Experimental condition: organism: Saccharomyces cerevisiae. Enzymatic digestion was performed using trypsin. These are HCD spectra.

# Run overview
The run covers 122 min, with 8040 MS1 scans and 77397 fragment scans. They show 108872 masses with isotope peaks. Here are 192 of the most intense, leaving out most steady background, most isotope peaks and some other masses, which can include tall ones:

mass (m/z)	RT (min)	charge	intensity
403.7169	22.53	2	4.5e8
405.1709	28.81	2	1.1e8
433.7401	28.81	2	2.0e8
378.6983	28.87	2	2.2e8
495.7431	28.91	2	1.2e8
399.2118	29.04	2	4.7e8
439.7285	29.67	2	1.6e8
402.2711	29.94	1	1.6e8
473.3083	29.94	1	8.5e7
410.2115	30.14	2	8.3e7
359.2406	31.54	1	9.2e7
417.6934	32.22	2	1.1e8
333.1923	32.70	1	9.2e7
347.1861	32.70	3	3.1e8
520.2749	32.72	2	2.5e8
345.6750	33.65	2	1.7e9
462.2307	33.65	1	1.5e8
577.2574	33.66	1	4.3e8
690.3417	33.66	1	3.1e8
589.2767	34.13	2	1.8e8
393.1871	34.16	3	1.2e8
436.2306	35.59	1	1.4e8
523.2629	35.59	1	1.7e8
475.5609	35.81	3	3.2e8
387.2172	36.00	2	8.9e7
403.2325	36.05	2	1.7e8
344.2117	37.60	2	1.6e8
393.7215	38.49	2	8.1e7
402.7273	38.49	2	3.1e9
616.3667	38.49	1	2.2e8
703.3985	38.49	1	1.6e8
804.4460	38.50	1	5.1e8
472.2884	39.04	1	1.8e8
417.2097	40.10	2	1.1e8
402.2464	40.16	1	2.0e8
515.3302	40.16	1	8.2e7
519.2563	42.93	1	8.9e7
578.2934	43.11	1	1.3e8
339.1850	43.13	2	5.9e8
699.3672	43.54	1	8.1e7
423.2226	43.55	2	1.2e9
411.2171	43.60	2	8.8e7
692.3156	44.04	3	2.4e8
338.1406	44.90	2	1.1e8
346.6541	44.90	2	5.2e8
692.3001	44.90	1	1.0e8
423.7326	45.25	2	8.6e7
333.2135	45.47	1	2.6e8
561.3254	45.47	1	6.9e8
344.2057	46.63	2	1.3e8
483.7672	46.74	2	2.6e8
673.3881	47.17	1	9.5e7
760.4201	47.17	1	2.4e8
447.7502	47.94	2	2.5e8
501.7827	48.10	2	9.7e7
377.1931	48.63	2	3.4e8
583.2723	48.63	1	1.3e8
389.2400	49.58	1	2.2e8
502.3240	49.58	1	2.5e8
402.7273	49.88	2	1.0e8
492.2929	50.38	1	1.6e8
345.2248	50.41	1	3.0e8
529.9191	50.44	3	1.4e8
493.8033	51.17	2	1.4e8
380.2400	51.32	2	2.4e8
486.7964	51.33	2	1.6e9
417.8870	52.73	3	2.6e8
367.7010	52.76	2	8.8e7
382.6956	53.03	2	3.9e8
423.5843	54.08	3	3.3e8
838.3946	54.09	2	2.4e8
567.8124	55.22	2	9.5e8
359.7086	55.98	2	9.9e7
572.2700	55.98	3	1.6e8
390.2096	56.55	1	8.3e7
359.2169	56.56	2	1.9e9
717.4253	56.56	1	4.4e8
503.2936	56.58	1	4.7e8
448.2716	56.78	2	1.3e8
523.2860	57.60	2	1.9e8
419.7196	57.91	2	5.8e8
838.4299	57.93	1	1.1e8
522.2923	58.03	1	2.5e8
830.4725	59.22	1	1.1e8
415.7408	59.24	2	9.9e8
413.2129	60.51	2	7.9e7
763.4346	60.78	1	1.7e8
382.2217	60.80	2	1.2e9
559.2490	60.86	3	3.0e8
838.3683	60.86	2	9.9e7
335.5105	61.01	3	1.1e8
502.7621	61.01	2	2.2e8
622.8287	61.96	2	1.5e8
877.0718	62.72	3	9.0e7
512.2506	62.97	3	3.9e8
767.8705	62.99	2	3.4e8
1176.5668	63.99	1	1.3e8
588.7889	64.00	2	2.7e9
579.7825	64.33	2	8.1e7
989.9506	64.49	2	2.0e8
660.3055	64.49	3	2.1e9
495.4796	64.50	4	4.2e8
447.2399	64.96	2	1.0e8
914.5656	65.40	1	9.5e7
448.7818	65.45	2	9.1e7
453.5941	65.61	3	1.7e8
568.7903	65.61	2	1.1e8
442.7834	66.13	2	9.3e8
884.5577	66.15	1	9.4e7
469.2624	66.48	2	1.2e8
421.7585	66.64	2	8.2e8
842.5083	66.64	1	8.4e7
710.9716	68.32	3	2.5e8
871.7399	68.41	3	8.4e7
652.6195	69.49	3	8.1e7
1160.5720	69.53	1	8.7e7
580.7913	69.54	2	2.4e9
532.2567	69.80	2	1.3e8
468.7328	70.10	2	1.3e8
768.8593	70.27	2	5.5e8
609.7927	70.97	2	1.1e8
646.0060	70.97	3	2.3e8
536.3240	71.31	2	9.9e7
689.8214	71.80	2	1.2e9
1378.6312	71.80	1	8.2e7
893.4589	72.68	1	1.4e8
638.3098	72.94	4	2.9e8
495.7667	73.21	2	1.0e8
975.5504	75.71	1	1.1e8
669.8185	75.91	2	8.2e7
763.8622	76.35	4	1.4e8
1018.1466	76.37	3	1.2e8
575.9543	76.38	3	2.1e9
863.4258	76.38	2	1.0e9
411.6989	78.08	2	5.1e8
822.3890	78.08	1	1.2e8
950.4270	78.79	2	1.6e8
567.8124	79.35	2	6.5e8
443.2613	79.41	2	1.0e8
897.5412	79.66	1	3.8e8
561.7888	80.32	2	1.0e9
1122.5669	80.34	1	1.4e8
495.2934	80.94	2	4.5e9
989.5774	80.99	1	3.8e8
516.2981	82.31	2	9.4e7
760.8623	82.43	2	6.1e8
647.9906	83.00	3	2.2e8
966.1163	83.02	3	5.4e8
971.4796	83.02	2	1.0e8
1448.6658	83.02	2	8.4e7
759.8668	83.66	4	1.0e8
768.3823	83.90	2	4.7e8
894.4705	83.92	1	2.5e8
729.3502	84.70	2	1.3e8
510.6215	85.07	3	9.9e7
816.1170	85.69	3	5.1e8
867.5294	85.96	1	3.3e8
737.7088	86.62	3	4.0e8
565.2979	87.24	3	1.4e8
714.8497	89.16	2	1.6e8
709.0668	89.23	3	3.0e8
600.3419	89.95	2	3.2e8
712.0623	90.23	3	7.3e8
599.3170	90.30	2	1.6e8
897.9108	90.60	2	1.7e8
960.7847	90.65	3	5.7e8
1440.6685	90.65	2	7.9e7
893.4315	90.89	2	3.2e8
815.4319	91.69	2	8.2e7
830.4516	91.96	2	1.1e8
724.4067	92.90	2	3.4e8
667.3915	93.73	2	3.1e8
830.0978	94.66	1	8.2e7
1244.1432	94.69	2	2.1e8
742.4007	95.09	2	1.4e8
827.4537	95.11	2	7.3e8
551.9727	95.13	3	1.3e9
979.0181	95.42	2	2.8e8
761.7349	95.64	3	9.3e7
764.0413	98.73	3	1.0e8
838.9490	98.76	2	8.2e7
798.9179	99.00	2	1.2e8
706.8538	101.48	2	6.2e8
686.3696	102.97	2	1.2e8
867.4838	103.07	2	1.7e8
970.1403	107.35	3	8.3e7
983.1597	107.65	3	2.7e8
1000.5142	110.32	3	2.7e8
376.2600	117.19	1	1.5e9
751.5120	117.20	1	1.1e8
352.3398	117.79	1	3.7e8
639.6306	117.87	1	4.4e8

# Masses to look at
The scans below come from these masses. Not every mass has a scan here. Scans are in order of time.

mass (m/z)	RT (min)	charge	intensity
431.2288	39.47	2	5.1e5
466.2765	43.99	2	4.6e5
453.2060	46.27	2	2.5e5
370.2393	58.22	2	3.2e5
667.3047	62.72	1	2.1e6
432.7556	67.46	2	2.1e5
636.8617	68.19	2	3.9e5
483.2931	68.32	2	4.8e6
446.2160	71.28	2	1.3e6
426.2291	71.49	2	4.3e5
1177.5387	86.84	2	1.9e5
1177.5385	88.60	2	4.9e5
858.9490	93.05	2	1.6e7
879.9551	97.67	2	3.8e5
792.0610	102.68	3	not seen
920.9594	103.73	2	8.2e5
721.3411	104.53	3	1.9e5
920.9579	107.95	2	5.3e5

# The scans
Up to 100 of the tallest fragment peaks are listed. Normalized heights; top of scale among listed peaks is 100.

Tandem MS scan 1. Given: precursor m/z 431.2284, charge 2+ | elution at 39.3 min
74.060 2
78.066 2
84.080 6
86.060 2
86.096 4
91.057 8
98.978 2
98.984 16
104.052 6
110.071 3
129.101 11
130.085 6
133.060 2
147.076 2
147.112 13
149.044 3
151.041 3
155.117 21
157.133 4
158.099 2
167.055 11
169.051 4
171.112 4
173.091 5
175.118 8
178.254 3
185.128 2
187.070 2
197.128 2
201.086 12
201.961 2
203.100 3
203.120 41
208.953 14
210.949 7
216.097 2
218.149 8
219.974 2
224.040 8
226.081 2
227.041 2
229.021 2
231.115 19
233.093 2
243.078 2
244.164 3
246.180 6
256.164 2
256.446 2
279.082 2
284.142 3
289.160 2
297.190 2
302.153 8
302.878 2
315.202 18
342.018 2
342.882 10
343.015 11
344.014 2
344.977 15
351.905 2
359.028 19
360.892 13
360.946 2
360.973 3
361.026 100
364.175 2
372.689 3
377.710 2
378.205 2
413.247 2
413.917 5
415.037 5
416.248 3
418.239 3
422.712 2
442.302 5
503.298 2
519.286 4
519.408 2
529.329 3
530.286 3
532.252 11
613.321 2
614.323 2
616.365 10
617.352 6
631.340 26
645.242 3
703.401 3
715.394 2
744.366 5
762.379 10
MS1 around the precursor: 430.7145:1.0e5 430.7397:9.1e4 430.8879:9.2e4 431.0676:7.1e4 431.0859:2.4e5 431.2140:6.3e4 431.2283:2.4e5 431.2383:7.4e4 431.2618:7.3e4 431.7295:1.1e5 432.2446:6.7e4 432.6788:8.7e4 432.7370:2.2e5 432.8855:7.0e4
Explained peaks: 147.112 [y1 +K] | 218.149 [y2 +A] | 315.202 [y3 +P] | 416.248 [y4 +T] | 530.286 [y5 +N] | 631.340 [y6 +T] | 762.379 [y7 +M] | 231.115 [b2 +VM] | 129.101 [y1-H2O] | 130.085 [y1-NH3] | 297.190 [y3-H2O] | 613.321 [y6-H2O] | 744.366 [y7-H2O] | 372.689 [y7-H2O²⁺] | 203.120 [a2] | 422.712 [precursor-NH3²⁺] | 74.060 [T immonium] | 84.080 [K-NH3 immonium] | 104.052 [M immonium]
Candidate: VMTNTPAK
Reliability: firm
Other contenders: n/a

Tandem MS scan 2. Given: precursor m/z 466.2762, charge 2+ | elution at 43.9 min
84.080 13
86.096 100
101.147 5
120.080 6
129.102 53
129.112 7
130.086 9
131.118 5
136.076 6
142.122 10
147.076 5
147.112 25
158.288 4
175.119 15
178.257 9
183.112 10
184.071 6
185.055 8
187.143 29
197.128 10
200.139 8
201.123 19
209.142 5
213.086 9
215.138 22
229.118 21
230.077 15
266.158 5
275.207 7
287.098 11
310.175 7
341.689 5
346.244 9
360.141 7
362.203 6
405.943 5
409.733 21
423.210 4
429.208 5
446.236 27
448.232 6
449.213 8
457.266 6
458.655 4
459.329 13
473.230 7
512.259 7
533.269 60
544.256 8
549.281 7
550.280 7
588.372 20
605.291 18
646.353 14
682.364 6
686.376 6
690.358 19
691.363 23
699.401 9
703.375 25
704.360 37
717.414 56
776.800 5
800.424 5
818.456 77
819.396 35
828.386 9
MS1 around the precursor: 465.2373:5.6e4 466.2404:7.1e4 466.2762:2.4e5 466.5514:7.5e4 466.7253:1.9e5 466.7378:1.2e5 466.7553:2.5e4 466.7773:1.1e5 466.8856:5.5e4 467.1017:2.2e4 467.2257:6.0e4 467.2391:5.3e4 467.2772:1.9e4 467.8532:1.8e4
Explained peaks: 147.112 [y1 +K] | 275.207 [y2 +K] | 346.244 [y3 +A] | 459.329 [y4 +L] | 588.372 [y5 +E] | 717.414 [y6 +E] | 818.456 [y7 +T] | 409.733 [y7²⁺] | 215.138 [b2 +IT] | 473.230 [b4 +EE] | 129.102 [y1-H2O] | 130.086 [y1-NH3] | 699.401 [y6-H2O] | 197.128 [b2-H2O] | 187.143 [a2] | 457.266 [precursor-H2O²⁺] | 360.141 [internal TEE] | 84.080 [K-NH3 immonium] | 86.096 [L/I immonium]
Candidate: ITEELAKK
Reliability: firm
Other contenders: n/a

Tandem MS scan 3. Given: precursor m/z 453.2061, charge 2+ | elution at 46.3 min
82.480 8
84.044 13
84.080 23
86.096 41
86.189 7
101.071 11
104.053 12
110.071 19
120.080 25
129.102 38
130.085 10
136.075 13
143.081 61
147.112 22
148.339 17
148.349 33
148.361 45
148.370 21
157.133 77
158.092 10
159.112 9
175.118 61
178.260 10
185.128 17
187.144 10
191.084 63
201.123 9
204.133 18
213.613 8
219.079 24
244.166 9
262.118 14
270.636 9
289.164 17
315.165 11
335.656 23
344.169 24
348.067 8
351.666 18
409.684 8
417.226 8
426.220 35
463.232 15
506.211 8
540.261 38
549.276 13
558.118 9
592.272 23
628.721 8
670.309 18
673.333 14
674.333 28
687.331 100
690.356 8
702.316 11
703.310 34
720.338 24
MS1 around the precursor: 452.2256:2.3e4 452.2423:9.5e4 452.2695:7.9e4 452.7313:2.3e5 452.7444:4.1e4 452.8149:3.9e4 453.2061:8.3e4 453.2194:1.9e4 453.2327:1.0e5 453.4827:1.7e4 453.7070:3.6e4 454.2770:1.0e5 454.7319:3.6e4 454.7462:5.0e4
Explained peaks: 175.118 [y1 +R] | 289.164 [y2 +N] | 426.220 [y3 +H] | 540.261 [y4 +N] | 270.636 [y4²⁺] | 687.331 [y5 +F] | 344.169 [y5²⁺] | 409.684 [y6²⁺ +M] | 219.079 [b2 +SM] | 158.092 [y1-NH3] | 262.118 [y4-NH3²⁺] | 670.309 [y5-NH3] | 335.656 [y5-NH3²⁺] | 191.084 [a2] | 104.053 [M immonium] | 110.071 [H immonium] | 120.080 [F immonium]
Candidate: SMFNHNR
Reliability: firm
Other contenders: n/a

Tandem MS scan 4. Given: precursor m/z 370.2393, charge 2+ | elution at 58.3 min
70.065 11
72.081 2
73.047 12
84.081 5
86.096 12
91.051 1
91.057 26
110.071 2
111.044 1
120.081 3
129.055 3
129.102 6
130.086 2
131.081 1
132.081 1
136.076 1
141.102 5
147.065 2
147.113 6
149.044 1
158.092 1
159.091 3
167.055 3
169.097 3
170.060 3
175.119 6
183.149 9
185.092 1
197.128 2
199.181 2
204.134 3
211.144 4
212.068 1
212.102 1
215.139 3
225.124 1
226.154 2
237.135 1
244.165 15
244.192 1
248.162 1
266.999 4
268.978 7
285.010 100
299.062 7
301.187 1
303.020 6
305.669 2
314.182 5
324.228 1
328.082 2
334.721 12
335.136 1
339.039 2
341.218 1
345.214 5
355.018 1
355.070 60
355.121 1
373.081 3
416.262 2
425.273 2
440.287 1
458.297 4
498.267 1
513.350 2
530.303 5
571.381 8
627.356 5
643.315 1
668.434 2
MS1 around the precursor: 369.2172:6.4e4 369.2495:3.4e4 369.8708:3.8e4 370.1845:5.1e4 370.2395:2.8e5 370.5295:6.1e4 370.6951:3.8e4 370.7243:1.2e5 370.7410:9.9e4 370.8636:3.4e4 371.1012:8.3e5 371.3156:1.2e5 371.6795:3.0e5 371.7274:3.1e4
Explained peaks: 147.113 [y1 +K] | 244.165 [y2 +P] | 345.214 [y3 +T] | 458.297 [y4 +I] | 571.381 [y5 +L] | 668.434 [y6 +P] | 334.721 [y6²⁺] | 169.097 [b2 +AP] | 129.102 [y1-H2O] | 130.086 [y1-NH3] | 226.154 [y2-H2O] | 440.287 [y4-H2O] | 141.102 [a2] | 70.065 [P immonium] | 84.081 [K-NH3 immonium] | 86.096 [L/I immonium]
Candidate: APLITPK
Reliability: firm
Other contenders: n/a

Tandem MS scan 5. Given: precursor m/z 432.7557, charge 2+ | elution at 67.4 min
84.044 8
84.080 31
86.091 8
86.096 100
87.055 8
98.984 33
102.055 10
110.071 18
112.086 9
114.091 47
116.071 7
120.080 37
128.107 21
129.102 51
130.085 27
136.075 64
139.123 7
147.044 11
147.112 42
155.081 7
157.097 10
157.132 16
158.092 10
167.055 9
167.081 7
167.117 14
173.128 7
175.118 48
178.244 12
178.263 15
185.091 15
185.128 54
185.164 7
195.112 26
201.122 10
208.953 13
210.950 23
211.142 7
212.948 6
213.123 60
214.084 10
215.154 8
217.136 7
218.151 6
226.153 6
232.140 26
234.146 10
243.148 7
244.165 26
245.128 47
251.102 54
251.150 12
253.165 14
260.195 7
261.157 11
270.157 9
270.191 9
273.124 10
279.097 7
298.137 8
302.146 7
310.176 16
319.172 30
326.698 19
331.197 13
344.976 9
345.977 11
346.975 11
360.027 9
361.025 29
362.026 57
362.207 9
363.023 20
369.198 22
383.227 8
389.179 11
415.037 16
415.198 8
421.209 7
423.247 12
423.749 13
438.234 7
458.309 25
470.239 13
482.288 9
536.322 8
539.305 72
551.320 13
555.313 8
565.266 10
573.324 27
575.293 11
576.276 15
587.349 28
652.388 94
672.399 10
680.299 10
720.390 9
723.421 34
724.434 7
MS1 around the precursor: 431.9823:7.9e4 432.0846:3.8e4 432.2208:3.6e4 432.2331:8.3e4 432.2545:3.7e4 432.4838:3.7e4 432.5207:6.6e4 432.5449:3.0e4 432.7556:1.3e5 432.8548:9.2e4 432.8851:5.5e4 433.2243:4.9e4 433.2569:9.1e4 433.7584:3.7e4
Explained peaks: 175.118 [y1 +R] | 232.140 [y2 +G] | 369.198 [y3 +H] | 482.288 [y4 +I] | 539.305 [y5 +G] | 270.157 [y5²⁺] | 652.388 [y6 +L] | 326.698 [y6²⁺] | 723.421 [y7 +A] | 213.123 [b2 +(ac)-VA] | 383.227 [b4 +LG] | 158.092 [y1-NH3] | 195.112 [b2-H2O] | 114.091 [a1] | 185.128 [a2] | 423.749 [precursor-H2O²⁺] | 86.096 [L/I immonium] | 110.071 [H immonium] | 112.086 [R-NH3 immonium]
Candidate: (ac)-VALGIHGR
Reliability: good
Other contenders: n/a

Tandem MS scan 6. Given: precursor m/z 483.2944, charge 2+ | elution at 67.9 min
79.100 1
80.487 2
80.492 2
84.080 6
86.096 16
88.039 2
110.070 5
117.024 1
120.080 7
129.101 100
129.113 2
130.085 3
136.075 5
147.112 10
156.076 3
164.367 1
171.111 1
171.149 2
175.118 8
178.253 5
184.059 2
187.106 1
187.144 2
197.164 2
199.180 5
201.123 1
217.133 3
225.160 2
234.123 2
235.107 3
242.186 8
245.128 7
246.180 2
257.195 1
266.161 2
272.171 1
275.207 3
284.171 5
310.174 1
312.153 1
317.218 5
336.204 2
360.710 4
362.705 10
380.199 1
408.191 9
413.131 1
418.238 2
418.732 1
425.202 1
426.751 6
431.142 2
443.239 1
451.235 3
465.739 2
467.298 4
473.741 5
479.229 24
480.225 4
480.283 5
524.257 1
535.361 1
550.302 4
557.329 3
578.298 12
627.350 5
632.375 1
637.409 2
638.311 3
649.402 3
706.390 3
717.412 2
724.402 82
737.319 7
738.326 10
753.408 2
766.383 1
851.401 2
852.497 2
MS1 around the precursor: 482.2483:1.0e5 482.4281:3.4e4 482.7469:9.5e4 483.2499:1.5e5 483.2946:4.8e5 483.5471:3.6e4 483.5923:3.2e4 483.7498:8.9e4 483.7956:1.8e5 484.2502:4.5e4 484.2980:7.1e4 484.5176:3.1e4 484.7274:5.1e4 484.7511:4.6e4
Explained peaks: 147.112 [y1 +K] | 246.180 [y2 +V] | 317.218 [y3 +A] | 480.283 [y4 +Y] | 627.350 [y5 +F] | 724.402 [y6 +P] | 362.705 [y6²⁺] | 852.497 [y7 +K] | 426.751 [y7²⁺] | 242.186 [b2 +IK] | 360.710 [b6²⁺] | 129.101 [y1-H2O] | 130.085 [y1-NH3] | 418.238 [y7-NH3²⁺] | 225.160 [b2-NH3] | 408.191 [internal PFY] | 479.229 [internal PFYA] | 578.298 [internal PFYAV] | 84.080 [K-NH3 immonium] | 86.096 [L/I immonium] | 120.080 [F immonium] | 136.075 [Y immonium]
Candidate: IKPFYAVK
Reliability: firm
Other contenders: n/a

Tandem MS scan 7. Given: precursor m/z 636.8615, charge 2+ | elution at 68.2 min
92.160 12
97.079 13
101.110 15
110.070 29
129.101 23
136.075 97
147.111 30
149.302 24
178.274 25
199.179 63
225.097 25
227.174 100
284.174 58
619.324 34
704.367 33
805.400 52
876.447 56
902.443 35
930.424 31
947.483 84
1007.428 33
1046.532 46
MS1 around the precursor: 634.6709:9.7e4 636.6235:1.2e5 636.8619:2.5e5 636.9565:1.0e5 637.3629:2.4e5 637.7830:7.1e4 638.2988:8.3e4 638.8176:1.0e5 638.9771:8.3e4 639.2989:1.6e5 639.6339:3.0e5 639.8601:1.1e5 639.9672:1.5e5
Explained peaks: 147.111 [y1 +K] | 704.367 [y7] | 805.400 [y8 +T] | 876.447 [y9 +A] | 947.483 [y10 +A] | 1046.532 [y11 +V] | 227.174 [b2 +IL] | 129.101 [y1-H2O] | 199.179 [a2]
Candidate: ILVAATGDSNLAK
Reliability: firm
Other contenders: n/a

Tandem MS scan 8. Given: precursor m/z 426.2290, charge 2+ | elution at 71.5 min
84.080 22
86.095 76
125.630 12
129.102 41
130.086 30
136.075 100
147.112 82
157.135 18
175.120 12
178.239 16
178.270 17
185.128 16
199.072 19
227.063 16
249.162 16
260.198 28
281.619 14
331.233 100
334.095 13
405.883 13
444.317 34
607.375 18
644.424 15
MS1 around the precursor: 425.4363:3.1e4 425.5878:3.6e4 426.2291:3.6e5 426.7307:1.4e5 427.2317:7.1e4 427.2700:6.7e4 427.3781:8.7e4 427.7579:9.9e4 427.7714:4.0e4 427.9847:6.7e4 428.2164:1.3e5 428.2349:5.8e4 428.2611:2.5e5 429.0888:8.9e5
Explained peaks: 147.112 [y1 +K] | 260.198 [y2 +L] | 331.233 [y3 +A] | 444.317 [y4 +I] | 607.375 [y5 +Y] | 129.102 [y1-H2O] | 130.086 [y1-NH3] | 227.063 [b2-H2O] | 157.135 [internal IA-CO] | 185.128 [internal IA] | 84.080 [K-NH3 immonium] | 86.095 [L/I immonium] | 136.075 [Y immonium]
Candidate: EDYIALK
Reliability: good
Other contenders: n/a

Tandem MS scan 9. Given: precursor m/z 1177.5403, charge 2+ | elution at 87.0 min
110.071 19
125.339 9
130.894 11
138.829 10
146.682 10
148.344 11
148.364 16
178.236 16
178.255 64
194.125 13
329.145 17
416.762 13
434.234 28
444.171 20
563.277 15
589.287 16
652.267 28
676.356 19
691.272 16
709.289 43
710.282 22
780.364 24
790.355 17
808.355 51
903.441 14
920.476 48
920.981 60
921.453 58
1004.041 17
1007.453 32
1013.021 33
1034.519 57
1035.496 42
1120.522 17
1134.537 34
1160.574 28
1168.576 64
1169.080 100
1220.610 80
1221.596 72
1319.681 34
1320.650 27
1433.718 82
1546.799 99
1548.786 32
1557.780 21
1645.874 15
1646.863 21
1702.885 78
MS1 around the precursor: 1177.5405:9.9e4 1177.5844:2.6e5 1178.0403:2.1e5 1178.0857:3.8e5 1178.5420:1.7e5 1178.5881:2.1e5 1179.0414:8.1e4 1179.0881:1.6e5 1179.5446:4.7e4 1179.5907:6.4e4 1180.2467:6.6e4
Explained peaks: 589.287 [y5] | 1007.453 [y9] | 1120.522 [y10 +L] | 1221.596 [y11 +T] | 1320.650 [y12 +V] | 329.145 [b3 +VND]
Candidate: VNDMGLETC[+71.0371]VTLGM[+15.9949]VDQDQAK
Reliability: good
Other contenders: n/a

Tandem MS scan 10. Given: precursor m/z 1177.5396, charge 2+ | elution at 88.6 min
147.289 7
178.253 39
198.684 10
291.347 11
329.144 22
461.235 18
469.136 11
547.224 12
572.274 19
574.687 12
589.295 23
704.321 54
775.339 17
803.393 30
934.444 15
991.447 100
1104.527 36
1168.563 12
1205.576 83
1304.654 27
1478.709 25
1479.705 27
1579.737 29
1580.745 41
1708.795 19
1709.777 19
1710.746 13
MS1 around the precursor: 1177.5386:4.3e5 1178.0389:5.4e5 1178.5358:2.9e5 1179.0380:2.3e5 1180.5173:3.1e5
Explained peaks: 461.235 [y4] | 589.295 [y5 +Q] | 704.321 [y6 +D] | 803.393 [y7 +V] | 934.444 [y8 +M] | 991.447 [y9 +G] | 1104.527 [y10 +L] | 1205.576 [y11 +T] | 1304.654 [y12 +V] | 1478.709 [y13 +C[+71.0371]] | 1579.737 [y14 +T] | 1708.795 [y15 +E] | 329.144 [b3 +VND] | 775.339 [b7] | 572.274 [y5-NH3] | 1479.705 [y13 isotope] | 1580.745 [y14 isotope]
Candidate: VNDM[+15.9949]GLETC[+71.0371]VTLGMVDQDQAK
Reliability: good
Other contenders: n/a

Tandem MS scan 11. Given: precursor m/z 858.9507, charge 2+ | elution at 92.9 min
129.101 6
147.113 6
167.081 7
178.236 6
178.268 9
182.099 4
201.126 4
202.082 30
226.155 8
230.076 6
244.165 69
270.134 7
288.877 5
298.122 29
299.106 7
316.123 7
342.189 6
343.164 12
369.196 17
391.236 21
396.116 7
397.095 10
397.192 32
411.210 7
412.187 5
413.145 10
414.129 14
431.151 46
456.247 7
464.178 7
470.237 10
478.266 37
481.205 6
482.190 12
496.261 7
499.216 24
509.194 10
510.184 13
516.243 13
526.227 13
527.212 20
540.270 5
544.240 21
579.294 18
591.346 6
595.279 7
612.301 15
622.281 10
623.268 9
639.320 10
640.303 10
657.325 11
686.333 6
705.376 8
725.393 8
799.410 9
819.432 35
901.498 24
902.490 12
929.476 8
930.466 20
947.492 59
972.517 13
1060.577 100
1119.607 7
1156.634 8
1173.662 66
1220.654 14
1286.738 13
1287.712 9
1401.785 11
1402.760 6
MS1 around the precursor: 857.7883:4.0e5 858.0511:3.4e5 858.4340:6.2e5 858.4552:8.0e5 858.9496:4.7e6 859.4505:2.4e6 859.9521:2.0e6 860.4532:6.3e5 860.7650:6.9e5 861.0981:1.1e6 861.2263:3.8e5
Explained peaks: 147.113 [y1 +K] | 244.165 [y2 +P] | 391.236 [y3 +F] | 478.266 [y4 +S] | 591.346 [y5 +I] | 819.432 [y7 +NN] | 947.492 [y8 +Q] | 1060.577 [y9 +L] | 1173.662 [y10 +L] | 1286.738 [y11 +L] | 1401.785 [y12 +D] | 202.082 [b2 +SN] | 316.123 [b3 +N] | 431.151 [b4 +D] | 544.240 [b5 +L] | 657.325 [b6 +L] | 129.101 [y1-H2O] | 226.155 [y2-H2O] | 929.476 [y8-H2O] | 930.466 [y8-NH3] | 1156.634 [y10-NH3] | 413.145 [b4-H2O] | 414.129 [b4-NH3] | 526.227 [b5-H2O] | 527.212 [b5-NH3] | 640.303 [b6-NH3] | 516.243 [a5] | 230.076 [internal ND] | 456.247 [internal NDLL] | 470.237 [internal LQNN]
Candidate: SNNDLLLQNNISFPK
Reliability: firm
Other contenders: n/a

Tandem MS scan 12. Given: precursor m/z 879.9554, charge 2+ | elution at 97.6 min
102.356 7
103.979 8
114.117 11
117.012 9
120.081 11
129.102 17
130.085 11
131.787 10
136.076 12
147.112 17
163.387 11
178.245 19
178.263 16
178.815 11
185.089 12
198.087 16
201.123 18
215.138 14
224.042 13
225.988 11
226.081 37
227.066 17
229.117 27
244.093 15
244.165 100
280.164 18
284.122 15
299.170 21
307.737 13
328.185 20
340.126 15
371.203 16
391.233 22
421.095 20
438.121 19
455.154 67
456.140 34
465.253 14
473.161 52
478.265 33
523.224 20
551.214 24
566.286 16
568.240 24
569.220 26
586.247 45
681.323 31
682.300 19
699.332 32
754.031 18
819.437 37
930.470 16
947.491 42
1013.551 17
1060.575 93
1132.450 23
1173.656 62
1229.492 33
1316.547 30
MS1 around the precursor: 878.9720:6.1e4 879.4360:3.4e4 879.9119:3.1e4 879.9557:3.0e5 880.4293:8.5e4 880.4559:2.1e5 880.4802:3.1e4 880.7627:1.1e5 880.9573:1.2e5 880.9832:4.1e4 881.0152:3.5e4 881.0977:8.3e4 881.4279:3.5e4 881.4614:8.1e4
Explained peaks: none
Candidate: not identified

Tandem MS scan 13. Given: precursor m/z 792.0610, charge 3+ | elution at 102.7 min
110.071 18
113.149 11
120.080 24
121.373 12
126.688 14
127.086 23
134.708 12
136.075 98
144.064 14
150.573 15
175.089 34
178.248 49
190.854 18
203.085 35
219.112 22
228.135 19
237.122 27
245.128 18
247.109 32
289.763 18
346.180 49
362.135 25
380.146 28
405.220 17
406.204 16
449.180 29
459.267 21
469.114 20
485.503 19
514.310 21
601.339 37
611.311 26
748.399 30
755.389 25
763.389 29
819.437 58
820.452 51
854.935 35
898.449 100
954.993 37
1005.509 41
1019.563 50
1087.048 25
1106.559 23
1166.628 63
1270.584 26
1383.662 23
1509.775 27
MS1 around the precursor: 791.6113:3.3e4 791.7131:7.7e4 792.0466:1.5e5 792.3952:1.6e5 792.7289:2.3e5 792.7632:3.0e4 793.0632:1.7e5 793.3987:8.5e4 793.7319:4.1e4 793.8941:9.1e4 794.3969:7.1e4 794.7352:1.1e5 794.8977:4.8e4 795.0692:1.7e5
Explained peaks: none
Candidate: no confident match

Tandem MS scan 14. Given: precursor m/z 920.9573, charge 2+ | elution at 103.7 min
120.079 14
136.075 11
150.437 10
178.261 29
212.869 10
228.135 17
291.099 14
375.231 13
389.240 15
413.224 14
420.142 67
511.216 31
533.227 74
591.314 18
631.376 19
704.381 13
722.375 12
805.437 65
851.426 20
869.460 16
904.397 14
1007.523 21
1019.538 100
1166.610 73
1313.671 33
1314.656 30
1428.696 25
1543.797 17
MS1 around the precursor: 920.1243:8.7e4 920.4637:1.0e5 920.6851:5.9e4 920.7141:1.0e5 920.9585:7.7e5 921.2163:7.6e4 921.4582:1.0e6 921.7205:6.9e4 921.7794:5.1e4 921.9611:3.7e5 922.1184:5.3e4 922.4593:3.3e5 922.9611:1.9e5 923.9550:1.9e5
Explained peaks: 375.231 [y3 +LSR] | 591.314 [y5 +SE] | 704.381 [y6 +I] | 805.437 [y7 +T] | 1019.538 [y9 +VN(deam)] | 1166.610 [y10 +F] | 1313.671 [y11 +F] | 1428.696 [y12 +D] | 228.135 [b3 +GLG] | 511.216 [b6-NH3] | 120.079 [F immonium]
Candidate: GLGANDFFVN(deam)TISELSR
Reliability: firm
Other contenders: n/a

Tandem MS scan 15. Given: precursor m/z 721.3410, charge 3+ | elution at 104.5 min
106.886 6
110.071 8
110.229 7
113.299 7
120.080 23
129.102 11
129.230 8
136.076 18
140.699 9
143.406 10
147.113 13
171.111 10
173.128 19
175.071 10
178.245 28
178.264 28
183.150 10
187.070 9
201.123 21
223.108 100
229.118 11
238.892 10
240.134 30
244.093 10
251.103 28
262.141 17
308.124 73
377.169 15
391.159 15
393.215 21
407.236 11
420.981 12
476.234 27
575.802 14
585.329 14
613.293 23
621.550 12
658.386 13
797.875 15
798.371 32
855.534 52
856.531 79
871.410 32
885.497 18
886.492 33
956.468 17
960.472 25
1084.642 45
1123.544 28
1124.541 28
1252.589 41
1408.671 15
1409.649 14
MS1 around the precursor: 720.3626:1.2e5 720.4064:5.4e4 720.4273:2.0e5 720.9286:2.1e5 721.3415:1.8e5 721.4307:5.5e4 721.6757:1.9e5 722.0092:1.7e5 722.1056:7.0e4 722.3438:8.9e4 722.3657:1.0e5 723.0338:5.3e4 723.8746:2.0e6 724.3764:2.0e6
Explained peaks: 147.113 [y1 +K] | 262.141 [y2 +D] | 377.169 [y3 +D] | 476.234 [y4 +V] | 613.293 [y5 +H] | 960.472 [y8 +SFL] | 1123.544 [y9 +Y] | 1252.589 [y10 +E] | 1408.671 [y12 +GV] | 797.875 [y14²⁺ +GE] | 871.410 [y15²⁺ +F] | 956.468 [y17²⁺ +GI] | 251.103 [b2 +SY] | 308.124 [b3 +G] | 129.102 [y1-H2O] | 223.108 [a2] | 201.123 [internal VE-CO] | 229.118 [internal VE] | 244.093 [internal GEG] | 110.071 [H immonium] | 120.080 [F immonium] | 136.076 [Y immonium] | 1124.541 [y9 isotope]
Candidate: SYGIFGEGVEYSFLHVDDK
Reliability: firm
Other contenders: n/a

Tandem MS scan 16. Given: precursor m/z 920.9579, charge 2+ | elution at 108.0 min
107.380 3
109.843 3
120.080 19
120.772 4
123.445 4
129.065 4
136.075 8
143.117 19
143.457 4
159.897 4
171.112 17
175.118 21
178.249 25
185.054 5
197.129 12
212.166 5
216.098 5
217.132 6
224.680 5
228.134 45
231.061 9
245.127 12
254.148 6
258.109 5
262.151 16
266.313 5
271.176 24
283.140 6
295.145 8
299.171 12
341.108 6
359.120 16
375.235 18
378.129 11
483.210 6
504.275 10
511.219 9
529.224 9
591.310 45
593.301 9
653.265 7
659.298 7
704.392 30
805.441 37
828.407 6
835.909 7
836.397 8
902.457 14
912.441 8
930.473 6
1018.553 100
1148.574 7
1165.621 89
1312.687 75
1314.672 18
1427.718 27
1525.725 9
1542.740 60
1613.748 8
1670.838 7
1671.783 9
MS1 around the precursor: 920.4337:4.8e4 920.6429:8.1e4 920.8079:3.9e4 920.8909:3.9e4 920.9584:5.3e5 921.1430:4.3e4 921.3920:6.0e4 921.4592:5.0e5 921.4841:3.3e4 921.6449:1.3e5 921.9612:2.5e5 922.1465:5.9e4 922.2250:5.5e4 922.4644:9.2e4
The same precursor as scan 14, but 4 min later. A modification may sit on another residue here, which would move the fragments between the two sites. Shared peaks include scan 14's b3, y3, y5, y6 and y7.
Explained peaks: 175.118 [y1 +R] | 262.151 [y2 +S] | 375.235 [y3 +L] | 504.275 [y4 +E] | 591.310 [y5 +S] | 704.392 [y6 +I] | 805.441 [y7 +T] | 1018.553 [y9 +VN] | 1165.621 [y10 +F] | 1312.687 [y11 +F] | 1427.718 [y12 +D] | 1542.740 [y13 +N(deam)] | 835.909 [y15²⁺ +GA] | 171.112 [b2 +GL] | 228.134 [b3 +G] | 299.171 [b4 +A] | 529.224 [b6 +N(deam)D] | 245.127 [y2-NH3] | 902.457 [y8-NH3] | 1525.725 [y13-NH3] | 511.219 [b6-H2O] | 143.117 [a2] | 271.176 [a4] | 912.441 [precursor-NH3²⁺] | 129.065 [internal GA] | 216.098 [internal NT] | 231.061 [internal N(deam)D] | 295.145 [internal FF] | 359.120 [internal GAN(deam)D] | 378.129 [internal N(deam)DF] | 120.080 [F immonium]
Candidate: GLGAN(deam)DFFVNTISELSR
Reliability: firm
Other contenders: n/a

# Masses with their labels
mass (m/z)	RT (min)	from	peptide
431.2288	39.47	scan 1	VMTNTPAK
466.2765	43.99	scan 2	ITEELAKK
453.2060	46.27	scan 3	SMFNHNR
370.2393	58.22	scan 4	APLITPK
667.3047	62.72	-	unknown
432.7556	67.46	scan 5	(ac)-VALGIHGR
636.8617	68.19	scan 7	ILVAATGDSNLAK
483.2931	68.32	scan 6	IKPFYAVK
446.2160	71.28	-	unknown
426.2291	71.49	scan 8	EDYIALK
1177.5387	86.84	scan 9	VNDMGLETC[+71.0371]VTLGM[+15.9949]VDQDQAK
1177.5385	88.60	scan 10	VNDM[+15.9949]GLETC[+71.0371]VTLGMVDQDQAK
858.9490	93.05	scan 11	SNNDLLLQNNISFPK
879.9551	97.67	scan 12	unknown
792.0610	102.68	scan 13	unknown
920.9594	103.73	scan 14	GLGANDFFVN(deam)TISELSR
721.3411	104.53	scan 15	SYGIFGEGVEYSFLHVDDK
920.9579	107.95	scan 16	GLGAN(deam)DFFVNTISELSR